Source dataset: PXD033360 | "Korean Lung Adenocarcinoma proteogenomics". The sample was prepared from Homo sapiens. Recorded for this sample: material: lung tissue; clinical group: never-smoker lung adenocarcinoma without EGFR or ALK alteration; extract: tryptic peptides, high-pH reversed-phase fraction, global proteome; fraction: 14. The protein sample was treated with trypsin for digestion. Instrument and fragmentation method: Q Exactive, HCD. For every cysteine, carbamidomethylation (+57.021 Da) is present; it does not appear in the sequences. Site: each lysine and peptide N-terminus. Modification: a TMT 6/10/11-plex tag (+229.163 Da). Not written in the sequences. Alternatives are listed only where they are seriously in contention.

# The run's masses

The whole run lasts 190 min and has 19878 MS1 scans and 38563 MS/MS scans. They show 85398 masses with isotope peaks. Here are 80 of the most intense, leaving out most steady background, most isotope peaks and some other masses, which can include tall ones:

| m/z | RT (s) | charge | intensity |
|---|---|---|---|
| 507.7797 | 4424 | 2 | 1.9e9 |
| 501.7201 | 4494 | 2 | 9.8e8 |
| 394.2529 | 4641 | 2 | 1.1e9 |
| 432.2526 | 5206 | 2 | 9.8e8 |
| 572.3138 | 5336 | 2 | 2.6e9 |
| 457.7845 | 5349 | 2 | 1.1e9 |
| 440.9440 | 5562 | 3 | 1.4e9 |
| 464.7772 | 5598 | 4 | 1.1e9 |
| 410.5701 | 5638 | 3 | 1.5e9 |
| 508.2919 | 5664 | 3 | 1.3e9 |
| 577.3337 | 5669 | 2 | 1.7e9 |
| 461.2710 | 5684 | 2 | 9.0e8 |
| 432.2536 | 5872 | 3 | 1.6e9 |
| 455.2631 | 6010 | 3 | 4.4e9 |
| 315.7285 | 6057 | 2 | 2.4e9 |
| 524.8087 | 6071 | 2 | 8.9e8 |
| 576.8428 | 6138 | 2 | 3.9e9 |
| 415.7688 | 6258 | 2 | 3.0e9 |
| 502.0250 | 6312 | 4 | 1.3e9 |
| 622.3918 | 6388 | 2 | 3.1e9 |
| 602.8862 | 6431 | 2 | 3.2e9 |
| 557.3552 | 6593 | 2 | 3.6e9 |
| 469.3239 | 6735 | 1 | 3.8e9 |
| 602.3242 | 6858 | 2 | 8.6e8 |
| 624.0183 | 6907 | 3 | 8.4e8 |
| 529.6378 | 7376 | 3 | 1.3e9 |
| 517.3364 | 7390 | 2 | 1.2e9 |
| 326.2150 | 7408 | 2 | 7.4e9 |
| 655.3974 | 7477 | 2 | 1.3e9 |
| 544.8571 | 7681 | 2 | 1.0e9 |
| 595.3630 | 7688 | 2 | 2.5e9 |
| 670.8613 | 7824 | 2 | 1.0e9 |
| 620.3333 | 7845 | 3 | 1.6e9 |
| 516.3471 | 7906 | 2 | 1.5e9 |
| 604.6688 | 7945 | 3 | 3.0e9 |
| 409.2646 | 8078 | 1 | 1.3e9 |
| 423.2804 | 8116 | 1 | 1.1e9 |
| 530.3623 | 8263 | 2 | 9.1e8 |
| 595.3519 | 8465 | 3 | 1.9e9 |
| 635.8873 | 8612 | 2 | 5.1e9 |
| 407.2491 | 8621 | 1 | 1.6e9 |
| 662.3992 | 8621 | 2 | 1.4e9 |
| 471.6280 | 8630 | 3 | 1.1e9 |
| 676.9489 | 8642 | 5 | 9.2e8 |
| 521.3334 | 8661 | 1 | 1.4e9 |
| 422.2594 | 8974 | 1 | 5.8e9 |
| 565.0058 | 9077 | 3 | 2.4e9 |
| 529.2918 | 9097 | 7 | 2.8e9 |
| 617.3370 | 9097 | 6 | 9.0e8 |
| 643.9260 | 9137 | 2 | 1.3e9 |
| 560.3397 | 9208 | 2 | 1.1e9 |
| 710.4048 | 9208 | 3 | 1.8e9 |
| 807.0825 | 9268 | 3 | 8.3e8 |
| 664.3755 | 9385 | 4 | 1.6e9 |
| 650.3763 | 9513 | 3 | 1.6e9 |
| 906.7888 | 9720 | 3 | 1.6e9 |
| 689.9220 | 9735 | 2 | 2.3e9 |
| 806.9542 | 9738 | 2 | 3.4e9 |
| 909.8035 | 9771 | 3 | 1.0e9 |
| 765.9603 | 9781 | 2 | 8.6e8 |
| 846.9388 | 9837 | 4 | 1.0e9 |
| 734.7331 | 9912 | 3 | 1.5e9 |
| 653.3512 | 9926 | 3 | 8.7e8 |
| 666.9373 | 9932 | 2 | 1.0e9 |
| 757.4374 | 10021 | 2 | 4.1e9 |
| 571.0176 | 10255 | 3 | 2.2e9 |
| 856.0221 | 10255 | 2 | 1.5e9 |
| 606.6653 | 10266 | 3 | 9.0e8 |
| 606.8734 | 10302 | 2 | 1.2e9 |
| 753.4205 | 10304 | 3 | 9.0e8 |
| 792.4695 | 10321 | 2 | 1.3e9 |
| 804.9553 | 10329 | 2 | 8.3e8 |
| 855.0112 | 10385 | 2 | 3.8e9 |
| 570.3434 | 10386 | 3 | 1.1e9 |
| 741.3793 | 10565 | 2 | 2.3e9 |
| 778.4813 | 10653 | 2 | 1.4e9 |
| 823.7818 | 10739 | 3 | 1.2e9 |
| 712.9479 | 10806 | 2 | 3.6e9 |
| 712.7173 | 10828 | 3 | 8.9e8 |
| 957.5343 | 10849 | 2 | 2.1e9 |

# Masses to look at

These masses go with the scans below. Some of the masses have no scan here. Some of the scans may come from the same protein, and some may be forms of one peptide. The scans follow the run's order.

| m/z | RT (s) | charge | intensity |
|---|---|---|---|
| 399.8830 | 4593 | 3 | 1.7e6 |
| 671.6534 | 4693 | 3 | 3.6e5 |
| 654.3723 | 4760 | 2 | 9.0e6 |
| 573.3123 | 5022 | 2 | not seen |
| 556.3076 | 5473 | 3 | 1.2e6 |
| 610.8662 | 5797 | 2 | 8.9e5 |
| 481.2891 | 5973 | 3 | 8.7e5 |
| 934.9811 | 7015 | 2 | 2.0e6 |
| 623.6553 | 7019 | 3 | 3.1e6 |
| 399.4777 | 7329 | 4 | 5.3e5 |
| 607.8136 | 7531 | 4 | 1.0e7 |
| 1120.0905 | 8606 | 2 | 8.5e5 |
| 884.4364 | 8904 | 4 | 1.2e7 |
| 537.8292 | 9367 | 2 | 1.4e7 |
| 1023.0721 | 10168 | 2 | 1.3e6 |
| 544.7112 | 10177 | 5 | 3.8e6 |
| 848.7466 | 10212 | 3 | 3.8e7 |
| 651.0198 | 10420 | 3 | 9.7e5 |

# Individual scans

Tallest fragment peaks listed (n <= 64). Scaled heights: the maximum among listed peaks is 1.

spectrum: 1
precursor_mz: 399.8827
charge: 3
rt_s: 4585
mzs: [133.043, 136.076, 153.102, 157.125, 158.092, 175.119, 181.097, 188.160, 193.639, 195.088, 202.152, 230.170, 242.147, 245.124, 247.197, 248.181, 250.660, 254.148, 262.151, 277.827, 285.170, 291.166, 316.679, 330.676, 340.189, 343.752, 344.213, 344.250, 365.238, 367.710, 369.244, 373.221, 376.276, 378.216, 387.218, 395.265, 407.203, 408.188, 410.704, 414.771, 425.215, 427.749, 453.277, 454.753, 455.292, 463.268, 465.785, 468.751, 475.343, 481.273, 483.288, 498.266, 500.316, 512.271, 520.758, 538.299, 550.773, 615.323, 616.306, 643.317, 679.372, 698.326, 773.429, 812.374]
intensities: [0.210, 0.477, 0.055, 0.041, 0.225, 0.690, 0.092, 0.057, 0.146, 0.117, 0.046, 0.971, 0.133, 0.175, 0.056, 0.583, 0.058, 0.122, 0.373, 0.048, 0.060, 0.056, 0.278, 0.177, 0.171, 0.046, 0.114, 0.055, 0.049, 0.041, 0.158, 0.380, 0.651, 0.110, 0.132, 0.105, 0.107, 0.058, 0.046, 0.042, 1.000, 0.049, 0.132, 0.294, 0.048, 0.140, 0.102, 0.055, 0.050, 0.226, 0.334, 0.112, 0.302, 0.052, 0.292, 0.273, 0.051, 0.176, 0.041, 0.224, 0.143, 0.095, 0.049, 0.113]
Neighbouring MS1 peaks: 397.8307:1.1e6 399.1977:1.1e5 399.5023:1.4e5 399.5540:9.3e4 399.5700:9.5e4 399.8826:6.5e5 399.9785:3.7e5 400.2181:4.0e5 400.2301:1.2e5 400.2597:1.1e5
Peptide matches:
* RNCLYSR (0.99)
Fragment matches: 133.043 [Imm-C(cam)], 136.076 [Imm-Y], 158.092 [y1-NH3], 175.119 [y1], 193.639 [b1++], 230.170 [intact tag], 242.147 [b2-NH3++], 245.124 [y2-NH3], 250.660 [b2++], 262.151 [y2], 330.676 [b3++], 378.216 [b4-H2O++], 387.218 [b4++], 407.203 [y3-H2O], 408.188 [y3-NH3], 425.215 [y3], 468.751 [b5++], 483.288 [b2-NH3], 500.316 [b2], 512.271 [b6++], 538.299 [y4], 643.317 [b3-NH3], 698.326 [y5], 773.429 [b4], 812.374 [y6]

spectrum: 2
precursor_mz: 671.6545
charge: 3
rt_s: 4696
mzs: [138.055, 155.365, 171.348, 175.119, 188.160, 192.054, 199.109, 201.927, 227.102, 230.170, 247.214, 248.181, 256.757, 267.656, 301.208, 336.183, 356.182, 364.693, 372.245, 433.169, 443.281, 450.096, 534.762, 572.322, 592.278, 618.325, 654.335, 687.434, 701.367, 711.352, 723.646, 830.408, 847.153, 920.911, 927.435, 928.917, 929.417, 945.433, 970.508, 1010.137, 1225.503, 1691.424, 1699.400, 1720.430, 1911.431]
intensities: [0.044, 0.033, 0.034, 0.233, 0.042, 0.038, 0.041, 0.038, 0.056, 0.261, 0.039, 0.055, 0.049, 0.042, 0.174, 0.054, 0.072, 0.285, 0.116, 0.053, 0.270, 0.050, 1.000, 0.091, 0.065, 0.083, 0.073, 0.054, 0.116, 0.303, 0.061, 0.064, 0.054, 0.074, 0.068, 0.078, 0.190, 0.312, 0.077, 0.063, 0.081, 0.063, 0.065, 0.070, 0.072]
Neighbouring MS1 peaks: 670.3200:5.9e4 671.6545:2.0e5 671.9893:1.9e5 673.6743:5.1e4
Peptide matches:
* AAAEEEDGGPEGPNRER (0.99)
Fragment matches: 175.119 [y1], 199.109 [PE-CO internal], 227.102 [PE internal], 230.170 [intact tag], 301.208 [b1], 336.183 [y5++], 356.182 [y6-NH3++], 364.693 [y6++], 372.245 [b2], 443.281 [b3], 534.762 [y10++], 572.322 [b4], 592.278 [y11++], 654.335 [y5-NH3], 701.367 [b5], 711.352 [y6-NH3], 830.408 [b6], 945.433 [b7]

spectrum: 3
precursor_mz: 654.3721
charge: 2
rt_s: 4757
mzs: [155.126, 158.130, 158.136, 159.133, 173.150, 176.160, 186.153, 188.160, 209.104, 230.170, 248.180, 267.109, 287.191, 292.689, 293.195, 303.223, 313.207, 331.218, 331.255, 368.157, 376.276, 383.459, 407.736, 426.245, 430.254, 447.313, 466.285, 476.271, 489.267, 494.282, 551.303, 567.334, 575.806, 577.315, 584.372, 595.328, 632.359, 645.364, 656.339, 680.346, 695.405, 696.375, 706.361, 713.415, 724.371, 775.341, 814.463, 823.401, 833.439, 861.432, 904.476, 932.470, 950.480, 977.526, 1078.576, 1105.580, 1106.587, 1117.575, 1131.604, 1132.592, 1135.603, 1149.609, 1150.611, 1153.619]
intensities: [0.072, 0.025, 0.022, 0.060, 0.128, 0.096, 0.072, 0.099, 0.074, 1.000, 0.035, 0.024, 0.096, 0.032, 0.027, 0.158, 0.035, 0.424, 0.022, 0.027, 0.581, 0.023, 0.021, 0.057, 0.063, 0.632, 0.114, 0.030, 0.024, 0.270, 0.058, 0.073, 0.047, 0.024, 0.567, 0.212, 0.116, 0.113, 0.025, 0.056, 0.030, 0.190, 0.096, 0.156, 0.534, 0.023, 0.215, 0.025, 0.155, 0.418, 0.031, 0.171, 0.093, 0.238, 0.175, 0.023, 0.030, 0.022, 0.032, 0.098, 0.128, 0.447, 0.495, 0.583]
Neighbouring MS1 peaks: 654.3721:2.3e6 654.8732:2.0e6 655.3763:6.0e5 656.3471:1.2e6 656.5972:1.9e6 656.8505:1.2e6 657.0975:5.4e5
Peptide matches:
* TYTEHAK (0.99)
Fragment matches: 209.104 [HA internal], 230.170 [intact tag], 267.109 [EH internal], 303.223 [a1], 331.218 [b1], 368.157 [TEH internal], 376.276 [y1], 407.736 [y5++], 447.313 [y2], 466.285 [a2], 476.271 [b2-H2O], 489.267 [y6++], 494.282 [b2], 567.334 [a3], 577.315 [b3-H2O], 584.372 [y3], 595.328 [b3], 645.364 [parent-H2O++], 695.405 [y4-H2O], 696.375 [a4], 706.361 [b4-H2O], 713.415 [y4], 724.371 [b4], 814.463 [y5], 833.439 [a5], 861.432 [b5], 904.476 [a6], 932.470 [b6], 977.526 [y6]

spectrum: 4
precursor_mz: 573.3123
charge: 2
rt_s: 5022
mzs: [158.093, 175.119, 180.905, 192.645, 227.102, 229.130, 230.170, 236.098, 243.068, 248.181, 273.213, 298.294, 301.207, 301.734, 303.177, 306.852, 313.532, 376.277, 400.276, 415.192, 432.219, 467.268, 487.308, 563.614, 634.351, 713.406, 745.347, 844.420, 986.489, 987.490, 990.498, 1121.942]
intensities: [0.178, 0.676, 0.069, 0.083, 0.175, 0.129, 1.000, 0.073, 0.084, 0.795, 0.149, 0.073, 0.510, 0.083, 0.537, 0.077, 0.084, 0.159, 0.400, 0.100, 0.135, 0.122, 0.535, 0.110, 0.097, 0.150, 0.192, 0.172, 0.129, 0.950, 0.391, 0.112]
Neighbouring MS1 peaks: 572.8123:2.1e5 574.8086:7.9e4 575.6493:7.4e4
Peptide matches:
* AVSPEEGAR selected as M+1 (0.99)
Fragment matches: 158.093 [y1-NH3], 175.119 [y1], 227.102 [PE internal], 229.130 [y2-NH3], 230.170 [intact tag], 273.213 [a1], 301.207 [b1], 303.177 [y3], 400.276 [b2], 415.192 [y4-NH3], 432.219 [y4], 487.308 [b3], 713.406 [b5], 745.347 [y7], 844.420 [y8]

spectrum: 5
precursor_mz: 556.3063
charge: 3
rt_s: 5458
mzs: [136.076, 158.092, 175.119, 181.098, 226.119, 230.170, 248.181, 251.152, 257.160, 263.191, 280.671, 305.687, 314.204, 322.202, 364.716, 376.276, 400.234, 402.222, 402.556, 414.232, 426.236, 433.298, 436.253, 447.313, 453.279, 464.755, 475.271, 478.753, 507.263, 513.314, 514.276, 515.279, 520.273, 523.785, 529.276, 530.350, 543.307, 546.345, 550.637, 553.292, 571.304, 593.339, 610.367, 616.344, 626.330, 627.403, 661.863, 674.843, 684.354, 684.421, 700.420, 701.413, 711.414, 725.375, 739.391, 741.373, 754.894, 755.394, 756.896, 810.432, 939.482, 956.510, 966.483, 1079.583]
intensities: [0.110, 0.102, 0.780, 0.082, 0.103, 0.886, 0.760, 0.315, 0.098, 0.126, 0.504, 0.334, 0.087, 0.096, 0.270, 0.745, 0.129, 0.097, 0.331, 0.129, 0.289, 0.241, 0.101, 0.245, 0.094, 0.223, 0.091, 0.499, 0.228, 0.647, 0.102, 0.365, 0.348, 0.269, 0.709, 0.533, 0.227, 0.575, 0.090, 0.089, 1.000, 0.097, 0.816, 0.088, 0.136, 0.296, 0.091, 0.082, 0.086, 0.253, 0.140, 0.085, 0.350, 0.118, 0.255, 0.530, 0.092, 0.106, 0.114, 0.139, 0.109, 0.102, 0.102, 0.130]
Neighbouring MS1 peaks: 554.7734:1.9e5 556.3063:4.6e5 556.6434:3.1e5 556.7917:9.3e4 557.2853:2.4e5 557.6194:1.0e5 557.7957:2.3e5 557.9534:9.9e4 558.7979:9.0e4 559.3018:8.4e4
Peptide matches:
* DRSPAAETPPLQR (0.99)
Fragment matches: 158.092 [y1-NH3], 175.119 [y1], 230.170 [intact tag], 251.152 [b2++], 257.160 [y4++], 305.687 [y5++], 414.232 [b6++], 436.253 [PPLQ internal], 478.753 [b7++], 513.314 [y4], 520.273 [b8-H2O++], 529.276 [b8++], 550.637 [parent-NH3+++], 571.304 [b3-NH3], 593.339 [y5-NH3], 610.367 [y5], 626.330 [b10++], 661.863 [y12++], 711.414 [y6], 739.391 [b5-NH3], 810.432 [b6-NH3], 1079.583 [y10]

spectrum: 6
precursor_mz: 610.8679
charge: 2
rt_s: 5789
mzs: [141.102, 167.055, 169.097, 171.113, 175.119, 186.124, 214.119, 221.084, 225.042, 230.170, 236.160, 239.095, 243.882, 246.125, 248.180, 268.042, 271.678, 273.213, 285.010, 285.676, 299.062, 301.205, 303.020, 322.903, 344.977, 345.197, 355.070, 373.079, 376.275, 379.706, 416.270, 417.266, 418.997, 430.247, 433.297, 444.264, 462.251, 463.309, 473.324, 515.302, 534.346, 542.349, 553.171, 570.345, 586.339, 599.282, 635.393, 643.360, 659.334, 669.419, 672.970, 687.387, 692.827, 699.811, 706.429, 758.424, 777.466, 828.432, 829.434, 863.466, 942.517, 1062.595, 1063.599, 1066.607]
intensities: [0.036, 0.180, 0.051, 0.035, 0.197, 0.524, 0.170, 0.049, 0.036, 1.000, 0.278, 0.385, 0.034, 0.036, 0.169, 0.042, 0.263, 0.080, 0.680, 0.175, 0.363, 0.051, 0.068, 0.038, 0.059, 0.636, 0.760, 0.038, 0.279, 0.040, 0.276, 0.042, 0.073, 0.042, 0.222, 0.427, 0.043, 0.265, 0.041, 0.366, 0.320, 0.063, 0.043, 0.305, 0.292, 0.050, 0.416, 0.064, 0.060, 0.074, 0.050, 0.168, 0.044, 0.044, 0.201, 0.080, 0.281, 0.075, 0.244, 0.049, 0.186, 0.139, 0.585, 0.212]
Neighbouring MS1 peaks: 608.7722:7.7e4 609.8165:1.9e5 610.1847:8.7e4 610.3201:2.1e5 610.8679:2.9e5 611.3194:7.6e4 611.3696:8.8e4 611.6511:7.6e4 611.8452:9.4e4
Peptide matches:
* DVAATASK (0.99)
Fragment matches: 230.170 [intact tag], 345.197 [b1], 376.275 [y1], 416.270 [a2], 444.264 [b2], 463.309 [y2], 515.302 [b3], 534.346 [y3], 586.339 [b4], 635.393 [y4], 687.387 [b5], 706.429 [y5], 758.424 [b6], 777.466 [y6]

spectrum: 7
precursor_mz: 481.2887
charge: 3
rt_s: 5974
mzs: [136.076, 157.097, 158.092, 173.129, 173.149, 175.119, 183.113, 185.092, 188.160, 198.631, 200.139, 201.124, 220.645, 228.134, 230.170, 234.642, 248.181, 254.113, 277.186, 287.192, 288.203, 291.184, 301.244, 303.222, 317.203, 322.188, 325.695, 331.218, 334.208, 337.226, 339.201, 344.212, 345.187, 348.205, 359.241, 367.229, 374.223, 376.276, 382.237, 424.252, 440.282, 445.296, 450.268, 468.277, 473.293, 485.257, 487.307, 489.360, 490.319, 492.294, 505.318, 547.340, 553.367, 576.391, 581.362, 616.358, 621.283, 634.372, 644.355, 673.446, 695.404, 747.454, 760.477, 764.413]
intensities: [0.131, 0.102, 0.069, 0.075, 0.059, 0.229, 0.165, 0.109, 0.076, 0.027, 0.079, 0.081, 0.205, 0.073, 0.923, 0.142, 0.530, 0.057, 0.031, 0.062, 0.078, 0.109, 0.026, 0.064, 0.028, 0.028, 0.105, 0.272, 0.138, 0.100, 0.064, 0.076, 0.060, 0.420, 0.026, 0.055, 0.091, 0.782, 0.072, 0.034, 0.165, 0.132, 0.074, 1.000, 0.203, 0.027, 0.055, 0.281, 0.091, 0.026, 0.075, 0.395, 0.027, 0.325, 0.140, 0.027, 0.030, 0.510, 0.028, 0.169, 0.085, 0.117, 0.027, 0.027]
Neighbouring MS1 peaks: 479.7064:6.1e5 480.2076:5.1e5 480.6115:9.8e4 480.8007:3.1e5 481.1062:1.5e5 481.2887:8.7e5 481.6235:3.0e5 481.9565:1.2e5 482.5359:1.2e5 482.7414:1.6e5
Peptide matches:
* THLNLSGNK (0.99)
Fragment matches: 173.129 [LS-CO internal], 183.113 [LS-H2O internal], 200.139 [LN-CO internal], 201.124 [LS internal], 228.134 [LN internal], 230.170 [intact tag], 234.642 [b2++], 291.184 [b3++], 303.222 [a1], 331.218 [b1], 339.201 [b4-H2O++], 348.205 [b4++], 376.276 [y1], 440.282 [a2], 450.268 [b2-H2O], 468.277 [b2], 473.293 [y2-NH3], 490.319 [y2], 547.340 [y3], 553.367 [a3], 581.362 [b3], 616.358 [y4-H2O], 634.372 [y4], 695.404 [b4], 747.454 [y5]

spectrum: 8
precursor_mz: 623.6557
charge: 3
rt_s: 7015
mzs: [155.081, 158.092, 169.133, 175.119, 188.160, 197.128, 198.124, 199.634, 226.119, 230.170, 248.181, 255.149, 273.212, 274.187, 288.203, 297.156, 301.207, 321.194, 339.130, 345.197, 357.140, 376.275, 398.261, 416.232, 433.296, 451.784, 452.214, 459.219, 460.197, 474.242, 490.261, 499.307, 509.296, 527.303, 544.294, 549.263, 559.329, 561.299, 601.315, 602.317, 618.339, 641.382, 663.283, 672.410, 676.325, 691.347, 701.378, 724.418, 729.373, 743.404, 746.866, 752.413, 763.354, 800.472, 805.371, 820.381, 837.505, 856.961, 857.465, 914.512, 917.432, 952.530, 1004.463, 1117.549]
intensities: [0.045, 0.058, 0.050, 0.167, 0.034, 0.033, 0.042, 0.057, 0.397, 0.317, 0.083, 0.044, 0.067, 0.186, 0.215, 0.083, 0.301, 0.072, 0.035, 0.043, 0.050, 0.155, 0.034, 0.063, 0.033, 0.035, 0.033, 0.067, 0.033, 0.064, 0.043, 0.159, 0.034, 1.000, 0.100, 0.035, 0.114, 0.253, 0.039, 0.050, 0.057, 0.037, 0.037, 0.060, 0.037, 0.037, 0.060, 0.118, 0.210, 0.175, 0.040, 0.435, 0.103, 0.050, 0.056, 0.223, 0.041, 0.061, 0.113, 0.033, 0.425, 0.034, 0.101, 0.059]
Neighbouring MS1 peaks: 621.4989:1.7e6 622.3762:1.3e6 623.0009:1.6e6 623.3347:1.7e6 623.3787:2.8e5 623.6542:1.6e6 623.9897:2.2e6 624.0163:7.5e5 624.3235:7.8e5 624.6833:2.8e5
Peptide matches:
* APEPQLSPGSDASEVR (0.99)
Fragment matches: 155.081 [PG internal], 158.092 [y1-NH3], 175.119 [y1], 198.124 [PQ-CO internal], 226.119 [PQ internal], 230.170 [intact tag], 273.212 [a1], 274.187 [y2], 301.207 [b1], 357.140 [PGSD internal], 398.261 [b2], 452.214 [PEPQ internal], 459.219 [y9++], 490.261 [y4], 499.307 [a3], 509.296 [b3-H2O], 527.303 [b3], 561.299 [y5], 676.325 [y6], 724.418 [a5], 752.413 [b5], 763.354 [y7], 820.381 [y8], 917.432 [y9], 952.530 [b7], 1004.463 [y10], 1117.549 [y11]
Probable second peptide in the scan: DAQGQPQAVPVSGDLR/3 at m/z 623.00, with 288.203 [y2], 416.232 [b2], 544.294 [b3], 601.315 [b4], 729.373 [b5], 743.404 [y7]

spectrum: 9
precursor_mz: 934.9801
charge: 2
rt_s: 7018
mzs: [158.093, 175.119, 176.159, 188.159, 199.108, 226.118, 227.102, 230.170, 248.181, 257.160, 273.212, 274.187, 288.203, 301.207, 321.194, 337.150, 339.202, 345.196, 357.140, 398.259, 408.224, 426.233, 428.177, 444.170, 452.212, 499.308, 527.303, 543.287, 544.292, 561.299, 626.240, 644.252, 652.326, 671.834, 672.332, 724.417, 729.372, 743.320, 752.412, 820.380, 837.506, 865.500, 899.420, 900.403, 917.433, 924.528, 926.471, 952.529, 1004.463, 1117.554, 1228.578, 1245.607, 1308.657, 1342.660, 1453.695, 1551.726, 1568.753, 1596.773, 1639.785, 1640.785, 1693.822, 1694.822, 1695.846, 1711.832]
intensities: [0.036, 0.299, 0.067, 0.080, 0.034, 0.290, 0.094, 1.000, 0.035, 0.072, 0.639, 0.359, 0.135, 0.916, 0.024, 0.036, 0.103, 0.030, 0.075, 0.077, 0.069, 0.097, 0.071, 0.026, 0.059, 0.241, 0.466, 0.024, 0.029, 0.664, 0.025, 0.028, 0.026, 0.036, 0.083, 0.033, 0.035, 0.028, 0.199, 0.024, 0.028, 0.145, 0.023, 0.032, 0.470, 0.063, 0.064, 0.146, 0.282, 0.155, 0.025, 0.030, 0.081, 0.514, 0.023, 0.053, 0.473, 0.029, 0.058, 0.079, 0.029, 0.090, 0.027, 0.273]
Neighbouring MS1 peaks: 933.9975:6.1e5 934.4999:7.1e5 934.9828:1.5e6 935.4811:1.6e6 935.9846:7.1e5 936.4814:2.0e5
The same neutral mass as scan 8, in a different charge state and at about the same time. Recurring here: scan 8's b7, y1, y2, y5, y8, y9, y10 and y11.
Peptide matches:
* APEPQLSPGSDASEVR (0.99)
Fragment matches: 158.093 [y1-NH3], 175.119 [y1], 199.108 [PE-CO internal], 226.118 [PQ internal], 227.102 [PE internal], 230.170 [intact tag], 257.160 [y2-NH3], 273.212 [a1], 274.187 [y2], 301.207 [b1], 339.202 [PQL internal], 357.140 [PGSD internal], 398.259 [b2], 426.233 [PQLS internal], 428.177 [PGSDA internal], 452.212 [PEPQ internal], 499.308 [a3], 527.303 [b3], 543.287 [y5-H2O], 561.299 [y5], 652.326 [PEPQLS internal], 671.834 [y13++], 724.417 [a5], 752.412 [b5], 820.380 [y8], 837.506 [a6], 865.500 [b6], 899.420 [y9-H2O], 900.403 [y9-NH3], 917.433 [y9], 926.471 [parent-NH3++], 952.529 [b7], 1004.463 [y10], 1117.554 [y11], 1228.578 [y12-NH3], 1245.607 [y12], 1308.657 [b11], 1342.660 [y13], 1453.695 [y14-H2O], 1551.726 [y15-NH3], 1568.753 [y15]

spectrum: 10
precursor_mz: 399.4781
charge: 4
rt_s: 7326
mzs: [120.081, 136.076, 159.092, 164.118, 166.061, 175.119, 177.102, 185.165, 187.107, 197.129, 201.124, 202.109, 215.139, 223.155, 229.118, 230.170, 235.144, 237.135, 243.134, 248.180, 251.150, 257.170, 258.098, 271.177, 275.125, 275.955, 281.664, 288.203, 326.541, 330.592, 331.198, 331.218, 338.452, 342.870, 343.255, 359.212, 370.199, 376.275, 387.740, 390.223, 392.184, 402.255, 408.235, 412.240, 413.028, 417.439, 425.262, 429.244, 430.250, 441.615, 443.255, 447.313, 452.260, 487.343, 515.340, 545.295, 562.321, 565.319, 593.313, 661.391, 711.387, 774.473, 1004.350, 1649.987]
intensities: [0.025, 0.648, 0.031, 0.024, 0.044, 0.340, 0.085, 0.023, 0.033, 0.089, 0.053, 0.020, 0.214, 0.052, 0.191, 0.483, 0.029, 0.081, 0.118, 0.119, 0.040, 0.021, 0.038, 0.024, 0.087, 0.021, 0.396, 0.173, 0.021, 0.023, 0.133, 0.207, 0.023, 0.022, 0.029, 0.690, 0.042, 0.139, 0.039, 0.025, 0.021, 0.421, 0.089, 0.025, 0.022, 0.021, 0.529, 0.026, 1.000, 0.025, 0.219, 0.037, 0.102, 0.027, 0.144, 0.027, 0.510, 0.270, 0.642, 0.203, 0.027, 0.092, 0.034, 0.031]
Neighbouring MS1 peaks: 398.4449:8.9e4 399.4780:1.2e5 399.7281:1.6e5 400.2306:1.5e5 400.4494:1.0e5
Peptide matches:
* EAYVELVHHIR (0.99)
Fragment matches: 136.076 [Imm-Y], 175.119 [y1], 201.124 [VE-CO internal], 215.139 [EL-CO internal], 223.155 [HI-CO internal], 229.118 [VE internal], 230.170 [intact tag], 237.135 [VH internal], 243.134 [EL internal], 251.150 [HI internal], 271.177 [y2-NH3], 275.125 [HH internal], 281.664 [y4++], 288.203 [y2], 331.198 [y5++], 331.218 [a1], 359.212 [b1], 387.740 [y6++], 392.184 [YVE internal], 402.255 [a2], 408.235 [y3-NH3], 412.240 [b2-H2O], 425.262 [y3], 430.250 [b2], 443.255 [y7-H2O++], 452.260 [y7++], 545.295 [y4-NH3], 562.321 [y4], 565.319 [a3], 593.313 [b3], 661.391 [y5], 774.473 [y6]

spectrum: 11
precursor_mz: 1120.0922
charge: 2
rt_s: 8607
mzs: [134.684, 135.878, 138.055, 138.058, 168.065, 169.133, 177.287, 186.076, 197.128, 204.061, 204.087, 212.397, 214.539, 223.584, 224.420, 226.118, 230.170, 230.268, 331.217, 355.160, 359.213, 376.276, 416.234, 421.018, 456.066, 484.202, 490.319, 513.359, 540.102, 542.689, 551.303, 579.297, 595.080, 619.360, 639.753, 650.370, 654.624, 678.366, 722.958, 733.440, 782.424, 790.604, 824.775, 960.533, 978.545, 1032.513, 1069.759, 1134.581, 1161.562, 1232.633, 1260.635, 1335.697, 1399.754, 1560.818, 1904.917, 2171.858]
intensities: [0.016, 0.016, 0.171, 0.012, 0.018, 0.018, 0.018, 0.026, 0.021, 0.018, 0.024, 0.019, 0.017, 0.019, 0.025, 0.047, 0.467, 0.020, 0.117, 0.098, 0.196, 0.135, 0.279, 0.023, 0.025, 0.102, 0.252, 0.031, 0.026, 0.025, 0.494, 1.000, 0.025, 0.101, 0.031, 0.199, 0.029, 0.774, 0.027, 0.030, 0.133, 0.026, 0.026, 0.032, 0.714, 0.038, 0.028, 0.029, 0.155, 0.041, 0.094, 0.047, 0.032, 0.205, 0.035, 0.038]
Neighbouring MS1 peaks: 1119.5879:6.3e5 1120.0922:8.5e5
Peptide matches: not identified

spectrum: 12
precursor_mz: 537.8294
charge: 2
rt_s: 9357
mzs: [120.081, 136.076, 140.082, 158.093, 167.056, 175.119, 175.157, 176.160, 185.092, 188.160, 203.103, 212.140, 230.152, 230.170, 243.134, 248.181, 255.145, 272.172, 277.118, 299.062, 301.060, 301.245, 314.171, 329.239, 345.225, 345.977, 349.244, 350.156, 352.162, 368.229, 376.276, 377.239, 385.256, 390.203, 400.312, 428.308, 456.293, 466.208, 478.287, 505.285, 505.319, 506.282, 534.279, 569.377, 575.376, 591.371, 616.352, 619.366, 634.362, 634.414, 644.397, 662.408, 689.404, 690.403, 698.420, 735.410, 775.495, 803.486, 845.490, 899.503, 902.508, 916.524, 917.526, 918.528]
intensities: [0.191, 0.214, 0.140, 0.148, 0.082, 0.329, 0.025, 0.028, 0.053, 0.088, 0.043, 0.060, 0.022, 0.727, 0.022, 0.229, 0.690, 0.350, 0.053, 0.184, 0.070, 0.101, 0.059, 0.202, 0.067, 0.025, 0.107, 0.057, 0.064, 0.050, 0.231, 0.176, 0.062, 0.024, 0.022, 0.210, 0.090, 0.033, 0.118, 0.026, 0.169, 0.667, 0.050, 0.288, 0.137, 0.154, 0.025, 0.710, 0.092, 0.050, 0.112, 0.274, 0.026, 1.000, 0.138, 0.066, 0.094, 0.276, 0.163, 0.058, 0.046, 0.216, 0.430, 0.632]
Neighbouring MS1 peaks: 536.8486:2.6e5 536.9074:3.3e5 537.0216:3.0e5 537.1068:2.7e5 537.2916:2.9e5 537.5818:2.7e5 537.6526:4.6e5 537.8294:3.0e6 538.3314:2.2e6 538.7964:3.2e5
Peptide matches:
* FEIALPR (0.99)
Fragment matches: 120.081 [Imm-F], 158.093 [y1-NH3], 175.119 [y1], 230.170 [intact tag], 243.134 [EI internal], 255.145 [y2-NH3], 272.172 [y2], 314.171 [EIA internal], 349.244 [a1], 368.229 [y3-NH3], 377.239 [b1], 385.256 [y3], 456.293 [y4], 478.287 [a2], 506.282 [b2], 569.377 [y5], 591.371 [a3], 619.366 [b3], 662.408 [a4], 690.403 [b4], 698.420 [y6], 775.495 [a5], 803.486 [b5]

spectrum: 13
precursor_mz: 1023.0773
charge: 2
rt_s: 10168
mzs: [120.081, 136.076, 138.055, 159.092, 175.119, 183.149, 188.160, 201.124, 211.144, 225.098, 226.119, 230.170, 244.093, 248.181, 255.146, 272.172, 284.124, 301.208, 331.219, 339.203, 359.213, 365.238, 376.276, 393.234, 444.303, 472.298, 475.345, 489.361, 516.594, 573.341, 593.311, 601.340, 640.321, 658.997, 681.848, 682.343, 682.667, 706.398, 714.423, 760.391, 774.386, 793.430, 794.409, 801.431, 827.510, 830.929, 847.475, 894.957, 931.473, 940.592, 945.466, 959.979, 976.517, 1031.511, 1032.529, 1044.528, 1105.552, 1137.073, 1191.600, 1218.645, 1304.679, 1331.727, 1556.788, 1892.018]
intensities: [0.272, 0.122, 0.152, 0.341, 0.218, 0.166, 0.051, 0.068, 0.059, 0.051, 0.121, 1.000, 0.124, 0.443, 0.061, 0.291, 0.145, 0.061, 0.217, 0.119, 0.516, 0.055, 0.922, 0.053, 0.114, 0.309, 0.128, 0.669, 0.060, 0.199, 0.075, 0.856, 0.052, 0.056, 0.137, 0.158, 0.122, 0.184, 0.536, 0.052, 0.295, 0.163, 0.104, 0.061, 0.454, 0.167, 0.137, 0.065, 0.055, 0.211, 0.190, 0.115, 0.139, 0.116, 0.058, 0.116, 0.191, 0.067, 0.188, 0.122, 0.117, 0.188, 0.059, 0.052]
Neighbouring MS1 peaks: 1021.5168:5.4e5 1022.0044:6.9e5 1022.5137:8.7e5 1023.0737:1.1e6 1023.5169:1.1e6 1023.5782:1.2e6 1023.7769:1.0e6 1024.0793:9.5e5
Peptide matches:
* EIEILIEENEDLK (0.99)
Fragment matches: 230.170 [intact tag], 244.093 [EN internal], 331.219 [a1], 359.213 [b1], 376.276 [y1], 444.303 [a2], 472.298 [b2], 489.361 [y2], 573.341 [a3], 601.340 [b3], 714.423 [b4], 827.510 [b5], 847.475 [y5], 940.592 [b6], 976.517 [y6], 1105.552 [y7], 1218.645 [y8], 1331.727 [y9], 1556.788 [b11]

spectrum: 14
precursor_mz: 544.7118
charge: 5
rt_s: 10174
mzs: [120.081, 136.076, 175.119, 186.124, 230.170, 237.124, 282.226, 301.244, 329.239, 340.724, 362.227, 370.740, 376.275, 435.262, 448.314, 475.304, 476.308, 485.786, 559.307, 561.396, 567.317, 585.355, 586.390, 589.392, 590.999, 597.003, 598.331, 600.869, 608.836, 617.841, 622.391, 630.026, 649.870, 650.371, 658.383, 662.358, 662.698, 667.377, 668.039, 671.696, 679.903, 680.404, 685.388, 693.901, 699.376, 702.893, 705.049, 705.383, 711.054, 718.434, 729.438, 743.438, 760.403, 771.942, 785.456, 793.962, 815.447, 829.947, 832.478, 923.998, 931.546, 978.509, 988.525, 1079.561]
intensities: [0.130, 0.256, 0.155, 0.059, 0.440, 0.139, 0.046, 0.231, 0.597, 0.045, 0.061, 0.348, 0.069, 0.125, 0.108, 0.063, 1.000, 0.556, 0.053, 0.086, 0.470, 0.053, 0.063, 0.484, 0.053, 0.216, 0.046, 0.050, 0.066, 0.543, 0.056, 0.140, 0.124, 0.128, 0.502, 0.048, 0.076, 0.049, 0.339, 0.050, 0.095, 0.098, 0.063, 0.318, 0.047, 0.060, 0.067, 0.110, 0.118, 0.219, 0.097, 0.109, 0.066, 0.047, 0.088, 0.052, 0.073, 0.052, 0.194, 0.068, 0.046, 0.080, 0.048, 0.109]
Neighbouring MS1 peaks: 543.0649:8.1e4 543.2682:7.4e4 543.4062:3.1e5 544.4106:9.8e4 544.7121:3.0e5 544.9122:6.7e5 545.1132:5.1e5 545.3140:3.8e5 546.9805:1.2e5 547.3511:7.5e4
Peptide matches:
* VFLENVIRDAVTYTEHAKR (0.99)
Fragment matches: 120.081 [Imm-F], 136.076 [Imm-Y], 175.119 [y1], 230.170 [intact tag], 301.244 [a1], 329.239 [b1], 362.227 [y4-NH3++], 370.740 [y4++], 435.262 [y5++], 448.314 [a2], 476.308 [b2], 485.786 [y6++], 559.307 [y12+++], 561.396 [a3], 567.317 [y7++], 586.390 [y3-NH3], 589.392 [b3], 597.003 [y13+++], 600.869 [b8++], 608.836 [y8-H2O++], 617.841 [y8++], 630.026 [y14+++], 649.870 [b9-NH3++], 650.371 [b9-NH3++ M+1], 658.383 [b9++], 667.377 [y9++], 668.039 [y15+++], 685.388 [b10-NH3++], 693.901 [b10++], 702.893 [y10++], 711.054 [y16+++], 718.434 [b4], 743.438 [b11++], 760.403 [y11++], 793.962 [b12++], 815.447 [b5-NH3], 829.947 [y12-NH3++], 832.478 [b5], 931.546 [b6]

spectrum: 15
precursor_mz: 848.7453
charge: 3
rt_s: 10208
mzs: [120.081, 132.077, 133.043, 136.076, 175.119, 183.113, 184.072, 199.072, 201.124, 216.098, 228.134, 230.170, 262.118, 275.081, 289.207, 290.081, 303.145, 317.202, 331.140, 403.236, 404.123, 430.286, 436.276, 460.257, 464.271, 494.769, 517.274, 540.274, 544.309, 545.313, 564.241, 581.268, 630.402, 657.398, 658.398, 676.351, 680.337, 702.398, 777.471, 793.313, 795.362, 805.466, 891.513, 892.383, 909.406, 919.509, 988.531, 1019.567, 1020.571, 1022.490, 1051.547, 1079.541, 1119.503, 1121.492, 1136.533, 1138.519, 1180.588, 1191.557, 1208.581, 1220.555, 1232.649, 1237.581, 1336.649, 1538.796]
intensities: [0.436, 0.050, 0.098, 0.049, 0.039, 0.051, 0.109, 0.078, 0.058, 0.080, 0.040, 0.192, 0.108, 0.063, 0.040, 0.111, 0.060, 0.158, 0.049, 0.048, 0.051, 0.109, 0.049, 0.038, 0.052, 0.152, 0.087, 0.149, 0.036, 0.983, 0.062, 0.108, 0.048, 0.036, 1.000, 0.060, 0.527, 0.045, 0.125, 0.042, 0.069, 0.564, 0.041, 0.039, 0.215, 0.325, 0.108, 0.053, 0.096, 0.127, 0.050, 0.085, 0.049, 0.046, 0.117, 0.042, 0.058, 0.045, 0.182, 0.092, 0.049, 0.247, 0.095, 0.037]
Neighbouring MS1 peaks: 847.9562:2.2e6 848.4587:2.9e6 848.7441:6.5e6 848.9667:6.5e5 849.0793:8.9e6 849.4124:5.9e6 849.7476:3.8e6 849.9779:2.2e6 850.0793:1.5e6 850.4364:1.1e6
Peptide matches:
* SLDLFNCEVTNLNDYRENV (0.99)
Fragment matches: 120.081 [Imm-F], 133.043 [Imm-C(cam)], 136.076 [Imm-Y], 183.113 [VT-H2O internal], 201.124 [VT internal], 216.098 [TN internal], 228.134 [NL internal], 230.170 [intact tag], 262.118 [FN internal], 275.081 [NC internal], 289.207 [a1], 290.081 [CE internal], 317.202 [b1], 404.123 [NCE internal], 430.286 [b2], 517.274 [y4], 545.313 [b3], 564.241 [DYRE internal], 630.402 [a4], 658.398 [b4], 680.337 [y5], 777.471 [a5], 795.362 [y6], 805.466 [b5], 891.513 [a6], 892.383 [y7-NH3], 909.406 [y7], 919.509 [b6], 1022.490 [y8], 1051.547 [a7], 1079.541 [b7], 1119.503 [y9-NH3], 1136.533 [y9], 1180.588 [a8], 1191.557 [b8-NH3], 1208.581 [b8], 1220.555 [y10-NH3], 1237.581 [y10], 1336.649 [y11]

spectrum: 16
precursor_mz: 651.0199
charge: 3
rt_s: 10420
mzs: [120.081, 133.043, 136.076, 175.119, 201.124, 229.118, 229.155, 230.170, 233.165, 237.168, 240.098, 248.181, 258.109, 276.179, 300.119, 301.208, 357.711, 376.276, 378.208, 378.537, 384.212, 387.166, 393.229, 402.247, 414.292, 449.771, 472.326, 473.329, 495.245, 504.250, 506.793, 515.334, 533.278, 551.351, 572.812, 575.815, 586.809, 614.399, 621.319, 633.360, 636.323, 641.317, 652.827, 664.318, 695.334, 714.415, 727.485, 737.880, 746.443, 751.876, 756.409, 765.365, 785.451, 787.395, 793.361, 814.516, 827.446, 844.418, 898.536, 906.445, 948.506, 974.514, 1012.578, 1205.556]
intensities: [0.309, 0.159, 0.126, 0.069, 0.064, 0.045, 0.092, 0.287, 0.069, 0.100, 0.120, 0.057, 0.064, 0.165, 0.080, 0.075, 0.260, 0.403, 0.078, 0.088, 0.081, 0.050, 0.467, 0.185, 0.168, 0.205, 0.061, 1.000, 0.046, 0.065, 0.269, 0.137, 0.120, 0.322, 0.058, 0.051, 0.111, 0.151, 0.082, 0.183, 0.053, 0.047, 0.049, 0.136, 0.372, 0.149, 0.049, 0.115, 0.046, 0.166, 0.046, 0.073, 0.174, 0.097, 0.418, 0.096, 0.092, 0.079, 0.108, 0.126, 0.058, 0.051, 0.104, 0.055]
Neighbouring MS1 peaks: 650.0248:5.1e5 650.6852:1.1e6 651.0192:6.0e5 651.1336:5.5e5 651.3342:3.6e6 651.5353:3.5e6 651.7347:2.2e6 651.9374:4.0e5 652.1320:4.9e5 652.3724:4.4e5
Peptide matches:
* SESMEITESLVLGLGR selected as M+1 (0.99)
Fragment matches: 175.119 [y1], 230.170 [intact tag], 402.247 [y4], 515.334 [y5], 533.278 [b3], 614.399 [y6], 636.323 [a4], 664.318 [b4], 727.485 [y7], 765.365 [a5], 793.361 [b5], 814.516 [y8], 906.445 [b6], 1205.556 [b9-H2O]

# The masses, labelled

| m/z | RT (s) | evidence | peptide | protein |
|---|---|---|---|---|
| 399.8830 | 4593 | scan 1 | RNCLYSR | SFTPA1 (or a close relative) |
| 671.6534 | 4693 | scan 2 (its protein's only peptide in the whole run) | AAAEEEDGGPEGPNRER | RNF5 (rests on one peptide) |
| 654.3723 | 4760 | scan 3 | TYTEHAK | H4C1 |
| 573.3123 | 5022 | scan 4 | AVSPEEGAR selected as M+1 | EPS8L1 |
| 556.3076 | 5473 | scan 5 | DRSPAAETPPLQR | EPS8L1 |
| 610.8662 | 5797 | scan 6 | DVAATASK | MIA3 |
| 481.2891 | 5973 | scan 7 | THLNLSGNK | ANP32A (or a close relative) |
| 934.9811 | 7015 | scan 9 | APEPQLSPGSDASEVR | EPS8L1 |
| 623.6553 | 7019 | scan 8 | APEPQLSPGSDASEVR | EPS8L1 |
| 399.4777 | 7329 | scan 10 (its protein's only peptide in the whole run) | EAYVELVHHIR | CDK5RAP1 (rests on one peptide) |
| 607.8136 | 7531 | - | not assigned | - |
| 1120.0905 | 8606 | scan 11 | not assigned | - |
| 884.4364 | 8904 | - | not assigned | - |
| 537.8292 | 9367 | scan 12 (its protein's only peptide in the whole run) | FEIALPR | CDCP1 (rests on one peptide) |
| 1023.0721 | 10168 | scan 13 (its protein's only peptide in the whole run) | EIEILIEENEDLK | AKAP9 (rests on one peptide) |
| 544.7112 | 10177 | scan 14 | VFLENVIRDAVTYTEHAKR | H4C1 |
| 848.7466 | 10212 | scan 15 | SLDLFNCEVTNLNDYRENV | ANP32A |
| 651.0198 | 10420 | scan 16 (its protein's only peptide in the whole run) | SESMEITESLVLGLGR selected as M+1 | FRYL (rests on one peptide) |

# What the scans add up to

- Scans 3 and 14: 2 peptides of Histone H4 (H4C1, P62805). These scans cover residues 61-79 of its 103 residues.
- Scans 4, 5, 8 and 9: 3 peptides of Epidermal growth factor receptor kinase substrate 8-like protein 1 (EPS8L1, Q8TE68). These scans cover residues 180-192, 625-640 and 674-682 of its 723 residues.
- Scans 7 and 15: 2 peptides of Acidic leucine-rich nuclear phosphoprotein 32 family member A (ANP32A, P39687). These scans cover residues 91-99 and 117-135 of its 249 residues. 1 of the peptides could also come from a close relative.